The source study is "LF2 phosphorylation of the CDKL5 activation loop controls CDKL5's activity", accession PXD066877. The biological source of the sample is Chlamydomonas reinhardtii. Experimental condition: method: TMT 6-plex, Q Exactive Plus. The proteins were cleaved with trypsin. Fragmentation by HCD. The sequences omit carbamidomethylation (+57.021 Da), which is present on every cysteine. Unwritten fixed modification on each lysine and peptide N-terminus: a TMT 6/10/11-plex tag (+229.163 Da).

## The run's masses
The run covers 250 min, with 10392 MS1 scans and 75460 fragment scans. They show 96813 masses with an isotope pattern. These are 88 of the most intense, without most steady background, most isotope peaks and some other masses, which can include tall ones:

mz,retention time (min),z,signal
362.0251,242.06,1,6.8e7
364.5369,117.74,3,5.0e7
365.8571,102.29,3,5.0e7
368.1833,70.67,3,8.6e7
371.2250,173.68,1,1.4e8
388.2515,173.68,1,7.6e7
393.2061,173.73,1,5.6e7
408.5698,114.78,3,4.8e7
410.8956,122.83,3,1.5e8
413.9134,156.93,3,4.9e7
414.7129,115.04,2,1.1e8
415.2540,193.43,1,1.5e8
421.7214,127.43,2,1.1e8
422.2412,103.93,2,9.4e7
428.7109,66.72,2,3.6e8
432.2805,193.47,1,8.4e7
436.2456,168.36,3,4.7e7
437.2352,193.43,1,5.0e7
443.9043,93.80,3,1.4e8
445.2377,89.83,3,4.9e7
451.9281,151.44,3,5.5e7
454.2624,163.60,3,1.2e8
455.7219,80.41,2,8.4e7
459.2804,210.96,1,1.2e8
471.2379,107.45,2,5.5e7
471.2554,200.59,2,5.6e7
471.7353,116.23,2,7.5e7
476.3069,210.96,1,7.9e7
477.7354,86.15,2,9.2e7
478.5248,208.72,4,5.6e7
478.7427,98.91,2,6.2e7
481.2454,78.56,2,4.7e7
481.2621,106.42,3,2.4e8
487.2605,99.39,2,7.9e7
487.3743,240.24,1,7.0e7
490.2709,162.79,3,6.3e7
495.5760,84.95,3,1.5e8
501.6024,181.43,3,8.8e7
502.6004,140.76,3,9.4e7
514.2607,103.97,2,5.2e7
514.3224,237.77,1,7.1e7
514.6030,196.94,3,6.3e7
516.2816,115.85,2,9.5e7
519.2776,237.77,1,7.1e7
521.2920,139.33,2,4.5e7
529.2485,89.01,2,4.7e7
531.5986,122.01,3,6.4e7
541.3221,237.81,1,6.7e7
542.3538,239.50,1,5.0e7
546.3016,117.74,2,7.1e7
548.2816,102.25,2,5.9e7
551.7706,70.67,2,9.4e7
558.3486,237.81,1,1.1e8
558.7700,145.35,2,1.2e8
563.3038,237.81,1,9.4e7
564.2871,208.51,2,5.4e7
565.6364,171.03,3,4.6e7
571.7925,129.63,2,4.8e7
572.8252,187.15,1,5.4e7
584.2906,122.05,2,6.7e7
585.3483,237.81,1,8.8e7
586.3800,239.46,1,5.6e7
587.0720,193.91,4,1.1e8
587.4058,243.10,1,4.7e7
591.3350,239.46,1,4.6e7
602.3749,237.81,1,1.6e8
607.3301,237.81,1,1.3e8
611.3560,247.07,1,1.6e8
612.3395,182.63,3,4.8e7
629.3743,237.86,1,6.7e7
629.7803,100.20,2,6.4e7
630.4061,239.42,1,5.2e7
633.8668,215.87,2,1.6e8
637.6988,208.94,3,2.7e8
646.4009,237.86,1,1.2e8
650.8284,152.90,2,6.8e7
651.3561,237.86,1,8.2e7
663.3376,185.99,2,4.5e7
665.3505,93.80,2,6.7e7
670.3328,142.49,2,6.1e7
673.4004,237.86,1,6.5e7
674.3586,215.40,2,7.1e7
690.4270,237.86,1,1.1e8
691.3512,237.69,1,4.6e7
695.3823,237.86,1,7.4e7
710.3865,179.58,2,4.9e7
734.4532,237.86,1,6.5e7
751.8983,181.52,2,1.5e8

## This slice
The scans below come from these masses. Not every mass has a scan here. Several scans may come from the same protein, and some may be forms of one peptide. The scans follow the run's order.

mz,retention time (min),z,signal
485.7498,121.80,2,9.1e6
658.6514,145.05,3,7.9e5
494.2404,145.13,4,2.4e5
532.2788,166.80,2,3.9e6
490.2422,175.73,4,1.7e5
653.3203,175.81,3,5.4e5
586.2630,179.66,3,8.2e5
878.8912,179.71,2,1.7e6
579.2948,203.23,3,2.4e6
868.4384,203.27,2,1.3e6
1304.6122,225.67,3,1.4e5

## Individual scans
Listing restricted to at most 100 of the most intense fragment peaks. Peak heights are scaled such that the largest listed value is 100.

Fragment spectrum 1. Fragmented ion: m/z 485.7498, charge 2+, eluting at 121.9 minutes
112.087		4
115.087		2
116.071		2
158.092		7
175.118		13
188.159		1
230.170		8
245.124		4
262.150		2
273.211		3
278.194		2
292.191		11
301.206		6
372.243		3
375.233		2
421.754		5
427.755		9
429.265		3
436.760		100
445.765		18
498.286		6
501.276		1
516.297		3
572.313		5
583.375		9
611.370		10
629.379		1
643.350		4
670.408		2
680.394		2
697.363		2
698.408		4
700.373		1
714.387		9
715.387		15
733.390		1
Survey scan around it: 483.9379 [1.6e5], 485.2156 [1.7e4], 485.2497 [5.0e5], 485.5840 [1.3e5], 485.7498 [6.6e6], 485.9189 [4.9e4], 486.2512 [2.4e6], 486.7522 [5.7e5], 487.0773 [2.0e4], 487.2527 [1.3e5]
Peak identities:
y1 +R 175.118
y2 +S 262.150
y3 +L 375.233
b1 +A 301.206
b2 +A 372.243
b3 +G 429.265
y1-NH3 158.092
y2-NH3 245.124
y5-H3PO4 501.276
y6-H3PO4 572.313
b4-H3PO4 498.286
b5-H3PO4 611.370
b6-H3PO4 698.408
a1 273.211
precursor-H3PO4²⁺ 436.760
imm R-NH3 112.087
cleaved tag 230.170
Possible identities:
1. AAGS[Phospho]LSR (fairly confident)
Source protein: Protein kinase domain-containing protein (CHLRE_03g164250v5, A0A2K3DWM0)

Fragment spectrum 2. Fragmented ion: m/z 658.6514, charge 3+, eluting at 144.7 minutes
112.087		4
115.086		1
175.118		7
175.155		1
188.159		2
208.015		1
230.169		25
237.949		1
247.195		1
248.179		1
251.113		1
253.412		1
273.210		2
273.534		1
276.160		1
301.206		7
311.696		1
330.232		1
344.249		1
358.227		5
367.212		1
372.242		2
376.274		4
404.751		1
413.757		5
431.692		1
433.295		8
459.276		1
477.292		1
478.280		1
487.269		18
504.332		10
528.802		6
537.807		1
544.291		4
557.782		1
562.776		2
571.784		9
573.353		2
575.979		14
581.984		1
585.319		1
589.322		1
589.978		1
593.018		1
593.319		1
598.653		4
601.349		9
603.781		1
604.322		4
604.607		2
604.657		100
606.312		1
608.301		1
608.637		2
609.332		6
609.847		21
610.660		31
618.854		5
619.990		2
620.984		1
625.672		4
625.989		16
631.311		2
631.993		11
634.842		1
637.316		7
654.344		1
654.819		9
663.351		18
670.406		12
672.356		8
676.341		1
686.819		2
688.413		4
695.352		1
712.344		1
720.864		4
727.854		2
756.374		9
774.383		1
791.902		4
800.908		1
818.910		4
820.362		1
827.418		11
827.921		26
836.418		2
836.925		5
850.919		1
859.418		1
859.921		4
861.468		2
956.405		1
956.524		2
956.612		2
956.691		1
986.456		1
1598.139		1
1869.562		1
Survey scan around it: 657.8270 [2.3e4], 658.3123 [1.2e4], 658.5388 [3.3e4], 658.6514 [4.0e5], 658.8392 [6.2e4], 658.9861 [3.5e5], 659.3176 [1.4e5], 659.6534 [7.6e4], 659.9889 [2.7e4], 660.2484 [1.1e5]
Peak identities:
y1 +K 376.274
y2 +G 433.295
y3 +A 504.332
b1 +A 301.206
b2 +A 372.242
b3 +D 487.269
b4 +G 544.291
b6 +M[Oxidation]E 820.362
b9²⁺ +TER 603.781
y4-H3PO4 573.353
y5-H3PO4 670.406
y6-H3PO4²⁺ 413.757
y7-H3PO4²⁺ 478.280
y8-H3PO4²⁺ 528.802
y9-H3PO4²⁺ 593.319
y11-H3PO4²⁺ 695.352
b6-CH4SO 756.374
b8-CH4SO 986.456
b11-H3PO4²⁺ 686.819
a1 273.210
a2 344.249
a3 459.276
precursor-H3PO4³⁺ 625.989
precursor-CH4SO³⁺ 637.316
imm R-NH3 112.087
cleaved tag 230.169
Possible identities:
1. AADGM[Oxidation]ETERPS[Phospho]AGK (fairly confident)
Source protein: Protein kinase domain-containing protein (CHLRE_03g164250v5, A0A2K3DWM0)

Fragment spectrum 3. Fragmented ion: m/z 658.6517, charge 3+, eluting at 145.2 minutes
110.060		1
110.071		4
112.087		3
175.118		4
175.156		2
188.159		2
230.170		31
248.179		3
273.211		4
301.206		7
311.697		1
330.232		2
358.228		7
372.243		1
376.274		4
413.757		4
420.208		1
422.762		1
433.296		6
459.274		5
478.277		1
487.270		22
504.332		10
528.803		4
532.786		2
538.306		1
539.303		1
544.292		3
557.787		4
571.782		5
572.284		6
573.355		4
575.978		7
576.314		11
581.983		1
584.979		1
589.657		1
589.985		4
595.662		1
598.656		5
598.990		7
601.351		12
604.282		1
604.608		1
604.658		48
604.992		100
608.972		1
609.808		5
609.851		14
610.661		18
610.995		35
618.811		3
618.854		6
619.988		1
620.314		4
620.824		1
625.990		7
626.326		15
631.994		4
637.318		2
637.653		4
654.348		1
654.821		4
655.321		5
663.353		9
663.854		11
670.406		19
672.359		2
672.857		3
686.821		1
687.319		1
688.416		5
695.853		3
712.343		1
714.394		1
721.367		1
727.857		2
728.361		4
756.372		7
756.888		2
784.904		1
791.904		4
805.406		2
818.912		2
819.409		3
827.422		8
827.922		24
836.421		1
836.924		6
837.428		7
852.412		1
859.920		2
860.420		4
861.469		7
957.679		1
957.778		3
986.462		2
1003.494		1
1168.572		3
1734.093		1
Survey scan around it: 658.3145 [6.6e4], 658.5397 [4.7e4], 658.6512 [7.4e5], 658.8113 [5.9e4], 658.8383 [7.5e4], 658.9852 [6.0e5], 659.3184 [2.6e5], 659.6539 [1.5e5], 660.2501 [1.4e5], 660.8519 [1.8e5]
The same precursor as scan 2. The peaks in common include scan 2's b1, b2, b3, b4, y1, y2 and y3.
Peak identities:
y1 +K 376.274
y2 +G 433.296
y3 +A 504.332
b1 +A 301.206
b2 +A 372.243
b3 +D 487.270
b4 +G 544.292
y4-H3PO4 573.355
y5-H3PO4 670.406
y6-H3PO4²⁺ 413.757
y7-H3PO4²⁺ 478.277
y8-H3PO4²⁺ 528.803
b6-CH4SO 756.372
b8-CH4SO 986.462
b11-H3PO4²⁺ 686.821
a1 273.211
a3 459.274
precursor-H3PO4³⁺ 625.990
precursor-CH4SO³⁺ 637.318
imm R-NH3 112.087
cleaved tag 230.170
precursor-H3PO4³⁺ iso1 626.326
precursor-CH4SO³⁺ iso1 637.653
b11-H3PO4²⁺ iso1 687.319
Possible identities:
1. AADGM[Oxidation]ETERPS[Phospho]AGK (fairly confident)
2. AADGM[Oxidation]ET[Phospho]ERPSAGK (doubtful)
Source protein: Protein kinase domain-containing protein (CHLRE_03g164250v5, A0A2K3DWM0)

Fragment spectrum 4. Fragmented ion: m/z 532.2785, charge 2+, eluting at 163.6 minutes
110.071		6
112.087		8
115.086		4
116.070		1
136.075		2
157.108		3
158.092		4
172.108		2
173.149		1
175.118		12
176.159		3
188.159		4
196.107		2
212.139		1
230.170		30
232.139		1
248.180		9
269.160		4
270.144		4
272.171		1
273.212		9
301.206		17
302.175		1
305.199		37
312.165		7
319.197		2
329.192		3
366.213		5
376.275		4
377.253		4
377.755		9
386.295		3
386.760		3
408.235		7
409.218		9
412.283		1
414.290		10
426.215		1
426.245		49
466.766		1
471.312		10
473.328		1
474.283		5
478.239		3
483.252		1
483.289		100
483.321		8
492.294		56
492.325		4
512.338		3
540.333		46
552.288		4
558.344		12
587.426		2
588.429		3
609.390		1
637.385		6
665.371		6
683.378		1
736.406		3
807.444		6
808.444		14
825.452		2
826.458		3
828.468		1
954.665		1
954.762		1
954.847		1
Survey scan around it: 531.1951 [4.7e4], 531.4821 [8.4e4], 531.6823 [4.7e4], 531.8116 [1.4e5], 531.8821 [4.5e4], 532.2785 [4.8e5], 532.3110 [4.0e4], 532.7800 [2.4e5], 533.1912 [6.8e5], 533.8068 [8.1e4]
Peak identities:
y1 +R 175.118
y2 +G 232.139
y3 +P 329.192
y4 +P 426.245
b1 +A 301.206
b2 +L 414.290
b3 +G 471.312
y1-H2O 157.108
y1-NH3 158.092
y3-NH3 312.165
y4-H2O 408.235
y4-NH3 409.218
y6-H3PO4 552.288
y7-H3PO4 665.371
b4-H3PO4 540.333
b5-H3PO4 637.385
a1 273.212
a2 386.295
precursor-H3PO4²⁺ 483.289
imm R-NH3 112.087
cleaved tag 230.170
Possible identities:
1. ALGS[Phospho]PPGR (confident)
Source protein: Protein kinase domain-containing protein (CHLRE_03g164250v5, A0A2K3DWM0)

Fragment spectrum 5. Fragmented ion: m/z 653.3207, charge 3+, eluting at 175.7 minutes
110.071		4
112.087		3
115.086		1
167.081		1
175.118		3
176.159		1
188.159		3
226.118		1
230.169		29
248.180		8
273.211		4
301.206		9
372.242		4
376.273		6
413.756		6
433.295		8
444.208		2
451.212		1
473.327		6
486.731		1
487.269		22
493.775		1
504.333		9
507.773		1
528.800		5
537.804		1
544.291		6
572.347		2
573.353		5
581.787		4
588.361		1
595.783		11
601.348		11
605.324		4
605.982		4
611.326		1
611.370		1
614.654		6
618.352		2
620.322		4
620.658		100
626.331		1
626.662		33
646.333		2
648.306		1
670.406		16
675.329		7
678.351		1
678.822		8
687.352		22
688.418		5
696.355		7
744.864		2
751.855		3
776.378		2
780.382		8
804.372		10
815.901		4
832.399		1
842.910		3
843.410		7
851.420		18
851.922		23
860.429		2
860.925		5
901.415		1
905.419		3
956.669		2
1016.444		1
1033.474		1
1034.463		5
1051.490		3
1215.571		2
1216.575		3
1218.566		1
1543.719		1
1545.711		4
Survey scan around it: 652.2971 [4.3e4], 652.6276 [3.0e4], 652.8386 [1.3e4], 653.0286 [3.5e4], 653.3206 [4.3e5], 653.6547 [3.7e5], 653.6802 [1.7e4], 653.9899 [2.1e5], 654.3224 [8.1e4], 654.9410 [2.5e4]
Compared with scan 2, the neutral mass is about 15.99 Da lighter. The peaks in common include scan 2's b1, b2, b3, b4, y1, y2 and y3. Moved by the same mass, divided by the ion's charge: that scan's b6 to 804.372, b9²⁺ to 595.783.
Peak identities:
y1 +K 376.273
y2 +G 433.295
y3 +A 504.333
b1 +A 301.206
b2 +A 372.242
b3 +D 487.269
b4 +G 544.291
b5 +M 675.329
b6 +E 804.372
b7 +T 905.419
b8 +E 1034.463
b9²⁺ +R 595.783
y4-H3PO4 573.353
y5-H3PO4 670.406
y6-H3PO4²⁺ 413.756
y8-H3PO4²⁺ 528.800
y11-H3PO4²⁺ 687.352
y12-H3PO4²⁺ 744.864
y13-H3PO4²⁺ 780.382
b8-H2O 1016.444
b11-H3PO4²⁺ 678.822
a1 273.211
a6 776.378
precursor-H3PO4³⁺ 620.658
imm R-NH3 112.087
cleaved tag 230.169
Possible identities:
1. AADGMETERPS[Phospho]AGK (confident)
Source protein: Protein kinase domain-containing protein (CHLRE_03g164250v5, A0A2K3DWM0)

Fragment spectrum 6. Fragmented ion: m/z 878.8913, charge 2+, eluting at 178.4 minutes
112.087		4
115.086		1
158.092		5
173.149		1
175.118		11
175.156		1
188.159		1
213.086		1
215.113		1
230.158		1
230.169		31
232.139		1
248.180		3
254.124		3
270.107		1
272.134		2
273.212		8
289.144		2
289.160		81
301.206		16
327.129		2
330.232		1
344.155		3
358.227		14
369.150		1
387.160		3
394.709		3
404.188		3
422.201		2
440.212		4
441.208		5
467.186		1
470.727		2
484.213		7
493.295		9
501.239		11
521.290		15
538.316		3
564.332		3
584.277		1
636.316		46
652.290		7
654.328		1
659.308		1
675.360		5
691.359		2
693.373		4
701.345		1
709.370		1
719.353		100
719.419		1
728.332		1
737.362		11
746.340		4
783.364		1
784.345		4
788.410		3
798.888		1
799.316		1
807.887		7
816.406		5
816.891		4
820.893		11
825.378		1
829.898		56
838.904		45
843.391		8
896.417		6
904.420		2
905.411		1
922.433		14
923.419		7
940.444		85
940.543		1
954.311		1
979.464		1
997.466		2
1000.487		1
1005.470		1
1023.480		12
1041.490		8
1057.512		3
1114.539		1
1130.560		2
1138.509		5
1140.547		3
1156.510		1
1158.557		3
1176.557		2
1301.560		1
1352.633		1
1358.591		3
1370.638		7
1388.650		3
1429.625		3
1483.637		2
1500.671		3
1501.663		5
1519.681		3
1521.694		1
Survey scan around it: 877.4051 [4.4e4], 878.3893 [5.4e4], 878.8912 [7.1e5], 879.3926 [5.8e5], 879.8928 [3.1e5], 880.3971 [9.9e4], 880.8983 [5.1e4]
Peak identities:
y1 +R 175.118
y2 +G 232.139
y3 +G 289.160
y4 +D 404.188
y5 +P 501.239
y7 +GT 659.308
y8 +S 746.340
y9 +P 843.391
y9²⁺ 422.201
y10 +P 940.444
y10²⁺ 470.727
b1 +A 301.206
b2 +G 358.227
b3 +Y 521.290
b4 +D 636.316
y1-NH3 158.092
y2-NH3 215.113
y3-NH3 272.134
y4-NH3 387.160
y5-NH3 484.213
y6-H2O 584.277
y8-H2O 728.332
y9-H2O 825.378
y10-H2O 922.433
y10-NH3 923.419
y11-H3PO4 1023.480
y12-H3PO4 1138.509
y13-H3PO4 1301.560
y14-H3PO4 1358.591
b5-H3PO4 719.353
b5-H2O 799.316
b6-H3PO4 816.406
b8-H3PO4 1000.487
b9-H3PO4 1057.512
b10-H3PO4 1158.557
b12-H3PO4 1370.638
a1 273.212
a2 330.232
a3 493.295
precursor-H3PO4²⁺ 829.898
int PD 213.086
int PDG 270.107
int PDGG 327.129
int PPSGT 440.212
imm R-NH3 112.087
cleaved tag 230.169
Possible identities:
1. AGYDT[Phospho]PPSGTPDGGR (confident)
Source protein: CCDC113/CCDC96 coiled-coil domain-containing protein (CHLRE_03g160050v5, A0A2K3DWC0)

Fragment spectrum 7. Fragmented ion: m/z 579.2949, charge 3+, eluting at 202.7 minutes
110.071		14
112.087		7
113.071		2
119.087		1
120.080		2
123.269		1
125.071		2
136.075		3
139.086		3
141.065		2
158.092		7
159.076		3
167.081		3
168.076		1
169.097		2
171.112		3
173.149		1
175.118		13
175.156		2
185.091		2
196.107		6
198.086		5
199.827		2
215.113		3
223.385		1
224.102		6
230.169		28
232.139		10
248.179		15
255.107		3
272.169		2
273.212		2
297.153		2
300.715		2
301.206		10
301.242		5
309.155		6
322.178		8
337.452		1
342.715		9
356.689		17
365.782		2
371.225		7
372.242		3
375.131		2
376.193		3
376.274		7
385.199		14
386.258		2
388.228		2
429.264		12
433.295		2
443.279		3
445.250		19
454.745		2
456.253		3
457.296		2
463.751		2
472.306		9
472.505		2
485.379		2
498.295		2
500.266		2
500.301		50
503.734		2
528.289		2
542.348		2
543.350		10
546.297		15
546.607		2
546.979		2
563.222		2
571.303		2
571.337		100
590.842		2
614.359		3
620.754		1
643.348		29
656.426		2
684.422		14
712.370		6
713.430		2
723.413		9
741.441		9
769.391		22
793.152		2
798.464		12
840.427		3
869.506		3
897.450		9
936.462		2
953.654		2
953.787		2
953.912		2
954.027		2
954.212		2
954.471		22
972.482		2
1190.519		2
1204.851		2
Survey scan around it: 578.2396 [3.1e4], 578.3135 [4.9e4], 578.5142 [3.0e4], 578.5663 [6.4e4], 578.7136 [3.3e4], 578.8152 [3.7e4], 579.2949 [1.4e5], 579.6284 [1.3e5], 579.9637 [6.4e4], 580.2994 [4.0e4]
Peak identities:
y1 +R 175.118
y2 +G 232.139
y4 +GV 388.228
y5 +G 445.250
y6 +T 546.297
y7 +P 643.348
y7²⁺ 322.178
b1 +A 301.206
b2 +A 372.242
b3 +G 429.264
b4 +A 500.301
b5 +A 571.337
b6 +L 684.422
b7 +G 741.441
b8 +G 798.464
b9 +A 869.506
y1-NH3 158.092
y2-NH3 215.113
y6-H2O 528.289
y8-H3PO4 712.370
y8-H3PO4²⁺ 356.689
y9-H3PO4 769.391
y9-H3PO4²⁺ 385.199
y10-H3PO4 840.427
y11-H3PO4 897.450
y12-H3PO4 954.471
a1 273.212
a4 472.306
a6 656.426
int TG-H2O 141.065
int TG 159.076
int LG 171.112
imm R-NH3 112.087
cleaved tag 230.169
Possible identities:
1. AAGAALGGAGS[Phospho]PTGGVGR (confident)
Source protein: Protein kinase domain-containing protein (CHLRE_03g164250v5, A0A2K3DWM0)

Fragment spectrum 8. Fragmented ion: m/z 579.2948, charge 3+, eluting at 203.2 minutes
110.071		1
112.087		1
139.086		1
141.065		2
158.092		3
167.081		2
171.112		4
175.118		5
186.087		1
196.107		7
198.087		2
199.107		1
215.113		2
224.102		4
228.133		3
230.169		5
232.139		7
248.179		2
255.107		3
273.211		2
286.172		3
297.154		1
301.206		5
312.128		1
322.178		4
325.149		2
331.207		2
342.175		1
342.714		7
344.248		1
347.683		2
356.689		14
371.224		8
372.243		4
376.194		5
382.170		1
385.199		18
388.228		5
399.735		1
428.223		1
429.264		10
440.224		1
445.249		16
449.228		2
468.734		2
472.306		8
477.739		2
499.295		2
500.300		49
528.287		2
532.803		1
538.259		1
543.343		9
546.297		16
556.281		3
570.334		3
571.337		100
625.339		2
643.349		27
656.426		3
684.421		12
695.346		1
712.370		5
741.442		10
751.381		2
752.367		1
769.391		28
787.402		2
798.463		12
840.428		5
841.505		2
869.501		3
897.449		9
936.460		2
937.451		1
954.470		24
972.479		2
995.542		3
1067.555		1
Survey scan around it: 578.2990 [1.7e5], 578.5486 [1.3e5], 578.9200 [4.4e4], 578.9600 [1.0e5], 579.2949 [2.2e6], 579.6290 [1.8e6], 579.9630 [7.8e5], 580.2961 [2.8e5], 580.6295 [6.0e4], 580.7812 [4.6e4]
Same precursor as scan 7. Recurring here: that scan's b9, y1, y2, y4, y5, y6, y7 and y7²⁺.
Peak identities:
y1 +R 175.118
y2 +G 232.139
y3 +V 331.207
y4 +G 388.228
y5 +G 445.249
y6 +T 546.297
y7 +P 643.349
y7²⁺ 322.178
b1 +A 301.206
b2 +A 372.243
b3 +G 429.264
b4 +A 500.300
b5 +A 571.337
b6 +L 684.421
b7 +G 741.442
b8 +G 798.463
b9 +A 869.501
y1-NH3 158.092
y2-NH3 215.113
y5-NH3 428.223
y6-H2O 528.287
y7-H2O 625.339
y8-H3PO4 712.370
y8-H3PO4²⁺ 356.689
y9-H3PO4 769.391
y9-H3PO4²⁺ 385.199
y10-H3PO4 840.428
y11-H3PO4 897.449
y11-H3PO4²⁺ 449.228
y12-H3PO4 954.470
y12-H3PO4²⁺ 477.739
y13-H3PO4 1067.555
b11-H3PO4 995.542
a1 273.211
a2 344.248
a4 472.306
a5 543.343
a6 656.426
a9 841.505
int LG 171.112
int GGA 186.087
int PT 199.107
int LGG 228.133
imm R-NH3 112.087
cleaved tag 230.169
Possible identities:
1. AAGAALGGAGS[Phospho]PTGGVGR (confident)
Source protein: Protein kinase domain-containing protein (CHLRE_03g164250v5, A0A2K3DWM0)

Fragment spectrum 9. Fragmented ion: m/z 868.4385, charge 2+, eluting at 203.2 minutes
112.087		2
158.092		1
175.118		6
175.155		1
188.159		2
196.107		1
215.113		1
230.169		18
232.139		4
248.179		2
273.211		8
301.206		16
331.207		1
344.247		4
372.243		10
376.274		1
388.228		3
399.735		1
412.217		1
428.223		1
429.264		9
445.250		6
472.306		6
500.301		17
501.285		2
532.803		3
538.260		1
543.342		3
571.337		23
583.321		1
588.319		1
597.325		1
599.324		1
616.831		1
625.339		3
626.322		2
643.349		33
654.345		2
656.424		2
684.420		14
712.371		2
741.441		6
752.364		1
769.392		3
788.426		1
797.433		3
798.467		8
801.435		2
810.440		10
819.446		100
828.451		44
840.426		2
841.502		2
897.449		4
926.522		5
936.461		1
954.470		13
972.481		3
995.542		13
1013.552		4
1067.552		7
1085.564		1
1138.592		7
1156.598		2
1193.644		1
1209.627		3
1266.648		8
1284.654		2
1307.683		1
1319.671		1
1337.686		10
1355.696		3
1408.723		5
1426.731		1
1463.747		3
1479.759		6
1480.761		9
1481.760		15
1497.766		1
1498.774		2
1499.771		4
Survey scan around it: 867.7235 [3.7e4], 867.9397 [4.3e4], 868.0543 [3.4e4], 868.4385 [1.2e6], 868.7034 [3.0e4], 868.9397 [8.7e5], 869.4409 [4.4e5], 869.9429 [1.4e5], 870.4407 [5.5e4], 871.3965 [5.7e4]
Same neutral mass as scan 8, at another charge and at about the same time. The peaks in common include that scan's b7, b8, y1, y2, y3, y4, y5 and y7.
Peak identities:
y1 +R 175.118
y2 +G 232.139
y3 +V 331.207
y4 +G 388.228
y5 +G 445.250
y7 +PT 643.349
b1 +A 301.206
b2 +A 372.243
b3 +G 429.264
b4 +A 500.301
b5 +A 571.337
b6 +L 684.420
b7 +G 741.441
b8 +G 798.467
b10 +AG 926.522
y1-NH3 158.092
y2-NH3 215.113
y5-NH3 428.223
y7-H2O 625.339
y7-NH3 626.322
y8-H3PO4 712.371
y9-H3PO4 769.392
y10-H3PO4 840.426
y11-H3PO4 897.449
y12-H3PO4 954.470
y13-H3PO4 1067.552
y14-H3PO4 1138.592
y15-H3PO4 1209.627
y16-H3PO4 1266.648
y17-H3PO4 1337.686
b11-H3PO4 995.542
b13-H3PO4 1193.644
b15-H3PO4 1307.683
a1 273.211
a2 344.247
a4 472.306
a5 543.342
a6 656.424
precursor-H3PO4²⁺ 819.446
int PTGGV 412.217
imm R-NH3 112.087
cleaved tag 230.169
Possible identities:
1. AAGAALGGAGS[Phospho]PTGGVGR (confident)
Source protein: Protein kinase domain-containing protein (CHLRE_03g164250v5, A0A2K3DWM0)

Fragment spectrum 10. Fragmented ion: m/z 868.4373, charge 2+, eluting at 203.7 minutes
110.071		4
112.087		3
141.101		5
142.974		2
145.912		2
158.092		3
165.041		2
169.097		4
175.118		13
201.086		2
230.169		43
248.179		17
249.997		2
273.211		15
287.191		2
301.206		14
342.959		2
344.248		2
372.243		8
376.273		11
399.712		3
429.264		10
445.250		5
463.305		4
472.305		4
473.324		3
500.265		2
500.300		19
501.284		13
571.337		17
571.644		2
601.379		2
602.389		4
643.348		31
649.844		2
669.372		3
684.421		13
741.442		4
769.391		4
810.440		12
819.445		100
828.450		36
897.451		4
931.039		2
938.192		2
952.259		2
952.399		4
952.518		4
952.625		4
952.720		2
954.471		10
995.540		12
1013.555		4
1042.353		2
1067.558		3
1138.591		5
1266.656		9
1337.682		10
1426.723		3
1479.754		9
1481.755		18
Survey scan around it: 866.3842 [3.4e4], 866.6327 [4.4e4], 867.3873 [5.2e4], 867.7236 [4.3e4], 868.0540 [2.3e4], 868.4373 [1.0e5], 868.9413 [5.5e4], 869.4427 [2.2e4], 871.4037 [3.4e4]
Same precursor as scan 9. The peaks in common include scan 9's b3, b4, b5, b6, b7, y1, y5 and y7.
Peak identities:
y1 +R 175.118
y5 445.250
y7 +PT 643.348
b1 +A 301.206
b2 +A 372.243
b3 +G 429.264
b4 +A 500.300
b5 +A 571.337
b6 +L 684.421
b7 +G 741.442
y1-NH3 158.092
y9-H3PO4 769.391
y11-H3PO4 897.451
y12-H3PO4 954.471
y13-H3PO4 1067.558
y14-H3PO4 1138.591
y16-H3PO4 1266.656
y17-H3PO4 1337.682
b11-H3PO4 995.540
a1 273.211
a2 344.248
a4 472.305
precursor-H3PO4²⁺ 819.445
imm R-NH3 112.087
cleaved tag 230.169
Possible identities:
1. AAGAALGGAGS[Phospho]PTGGVGR (fairly confident)
Source protein: Protein kinase domain-containing protein (CHLRE_03g164250v5, A0A2K3DWM0)

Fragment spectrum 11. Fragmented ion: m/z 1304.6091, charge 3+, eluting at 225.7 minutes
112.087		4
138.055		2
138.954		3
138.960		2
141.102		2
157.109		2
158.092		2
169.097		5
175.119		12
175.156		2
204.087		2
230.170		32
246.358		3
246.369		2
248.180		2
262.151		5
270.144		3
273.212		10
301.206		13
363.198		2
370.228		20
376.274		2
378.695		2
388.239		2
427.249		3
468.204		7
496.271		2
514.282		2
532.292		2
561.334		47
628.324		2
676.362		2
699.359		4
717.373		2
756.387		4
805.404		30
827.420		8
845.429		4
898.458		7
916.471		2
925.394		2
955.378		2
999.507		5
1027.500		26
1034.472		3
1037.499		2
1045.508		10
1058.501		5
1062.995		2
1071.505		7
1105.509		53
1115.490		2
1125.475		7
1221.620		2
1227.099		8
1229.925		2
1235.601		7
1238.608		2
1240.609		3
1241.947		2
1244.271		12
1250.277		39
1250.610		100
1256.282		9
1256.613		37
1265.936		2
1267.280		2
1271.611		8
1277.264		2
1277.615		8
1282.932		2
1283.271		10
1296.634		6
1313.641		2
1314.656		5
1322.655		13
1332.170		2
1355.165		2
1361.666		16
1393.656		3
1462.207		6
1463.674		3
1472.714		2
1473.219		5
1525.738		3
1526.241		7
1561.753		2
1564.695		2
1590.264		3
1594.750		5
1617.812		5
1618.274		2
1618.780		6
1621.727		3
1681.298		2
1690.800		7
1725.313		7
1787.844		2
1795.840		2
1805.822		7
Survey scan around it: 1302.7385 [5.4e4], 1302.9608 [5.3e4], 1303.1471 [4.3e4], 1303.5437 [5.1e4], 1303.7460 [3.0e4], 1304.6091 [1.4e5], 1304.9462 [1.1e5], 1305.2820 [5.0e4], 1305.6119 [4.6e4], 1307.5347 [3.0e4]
Peak identities:
y1 +R 175.119
y2 +S 262.151
y3 +T 363.198
y5 +VV 561.334
y6 +D 676.362
y7 +E 805.404
y10 +GGD 1034.472
y11 +A 1105.509
y16 1564.695
y17 +G 1621.727
y19 +PS 1805.822
y28²⁺ 1393.656
b1 +A 301.206
b2 +S[Phospho] 468.204
b9 925.394
b11 +AE 1125.475
y1-H2O 157.109
y1-NH3 158.092
y28-CH4SO²⁺ 1361.666
b2-H3PO4 370.228
b3-H3PO4 427.249
b4-H3PO4 514.282
b6-H3PO4 628.324
b7-H3PO4 699.359
b8-H3PO4 756.387
b9-H3PO4 827.420
b10-H3PO4 898.458
b11-H3PO4 1027.500
b14-H3PO4 1296.634
a1 273.212
precursor-H3PO4³⁺ 1271.611
precursor-CH4SO³⁺ 1282.932
int PAT 270.144
imm R-NH3 112.087
cleaved tag 230.170
precursor-CH4SO³⁺ iso1 1283.271
Possible identities:
1. AS[Phospho]GSGGAGAAEPATPLTPM[Oxidation]RPSGTGVSDAGGDEDVVTSR as its M+1 isotope (fairly confident)
2. ASGS[Phospho]GGAGAAEPATPLTPM[Oxidation]RPSGTGVSDAGGDEDVVTSR as its M+1 isotope (doubtful)
Source protein: Protein kinase domain-containing protein (CHLRE_03g164250v5, A0A2K3DWM0)

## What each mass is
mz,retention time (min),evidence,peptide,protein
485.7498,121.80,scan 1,AAGS[Phospho]LSR,Protein kinase domain-containing protein (A0A2K3DWM0)
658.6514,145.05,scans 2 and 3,AADGM[Oxidation]ETERPS[Phospho]AGK,Protein kinase domain-containing protein (A0A2K3DWM0)
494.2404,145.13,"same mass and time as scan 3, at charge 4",AADGM[Oxidation]ETERPS[Phospho]AGK (site uncertain),Protein kinase domain-containing protein (A0A2K3DWM0)
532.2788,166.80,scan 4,ALGS[Phospho]PPGR,Protein kinase domain-containing protein (A0A2K3DWM0)
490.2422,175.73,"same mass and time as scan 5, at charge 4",AADGMETERPS[Phospho]AGK,Protein kinase domain-containing protein (A0A2K3DWM0)
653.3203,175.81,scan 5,AADGMETERPS[Phospho]AGK,Protein kinase domain-containing protein (A0A2K3DWM0)
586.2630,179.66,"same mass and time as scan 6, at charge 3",AGYDT[Phospho]PPSGTPDGGR,CCDC113/CCDC96 coiled-coil domain-containing protein (A0A2K3DWC0)
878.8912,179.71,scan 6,AGYDT[Phospho]PPSGTPDGGR,CCDC113/CCDC96 coiled-coil domain-containing protein (A0A2K3DWC0)
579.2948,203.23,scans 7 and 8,AAGAALGGAGS[Phospho]PTGGVGR,Protein kinase domain-containing protein (A0A2K3DWM0)
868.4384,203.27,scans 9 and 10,AAGAALGGAGS[Phospho]PTGGVGR,Protein kinase domain-containing protein (A0A2K3DWM0)
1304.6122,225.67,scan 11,AS[Phospho]GSGGAGAAEPATPLTPM[Oxidation]RPSGTGVSDAGGDEDVVTSR as its M+1 isotope (site uncertain),Protein kinase domain-containing protein (A0A2K3DWM0)

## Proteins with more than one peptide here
- Scans 1, 2, 3, 4, 5, 7, 8, 9, 10 and 11: 5 peptides of Protein kinase domain-containing protein (CHLRE_03g164250v5, A0A2K3DWM0). These scans cover residues 546-563, 1468-1475, 1864-1902, 1909-1915 and 2068-2081 of its 2094 residues.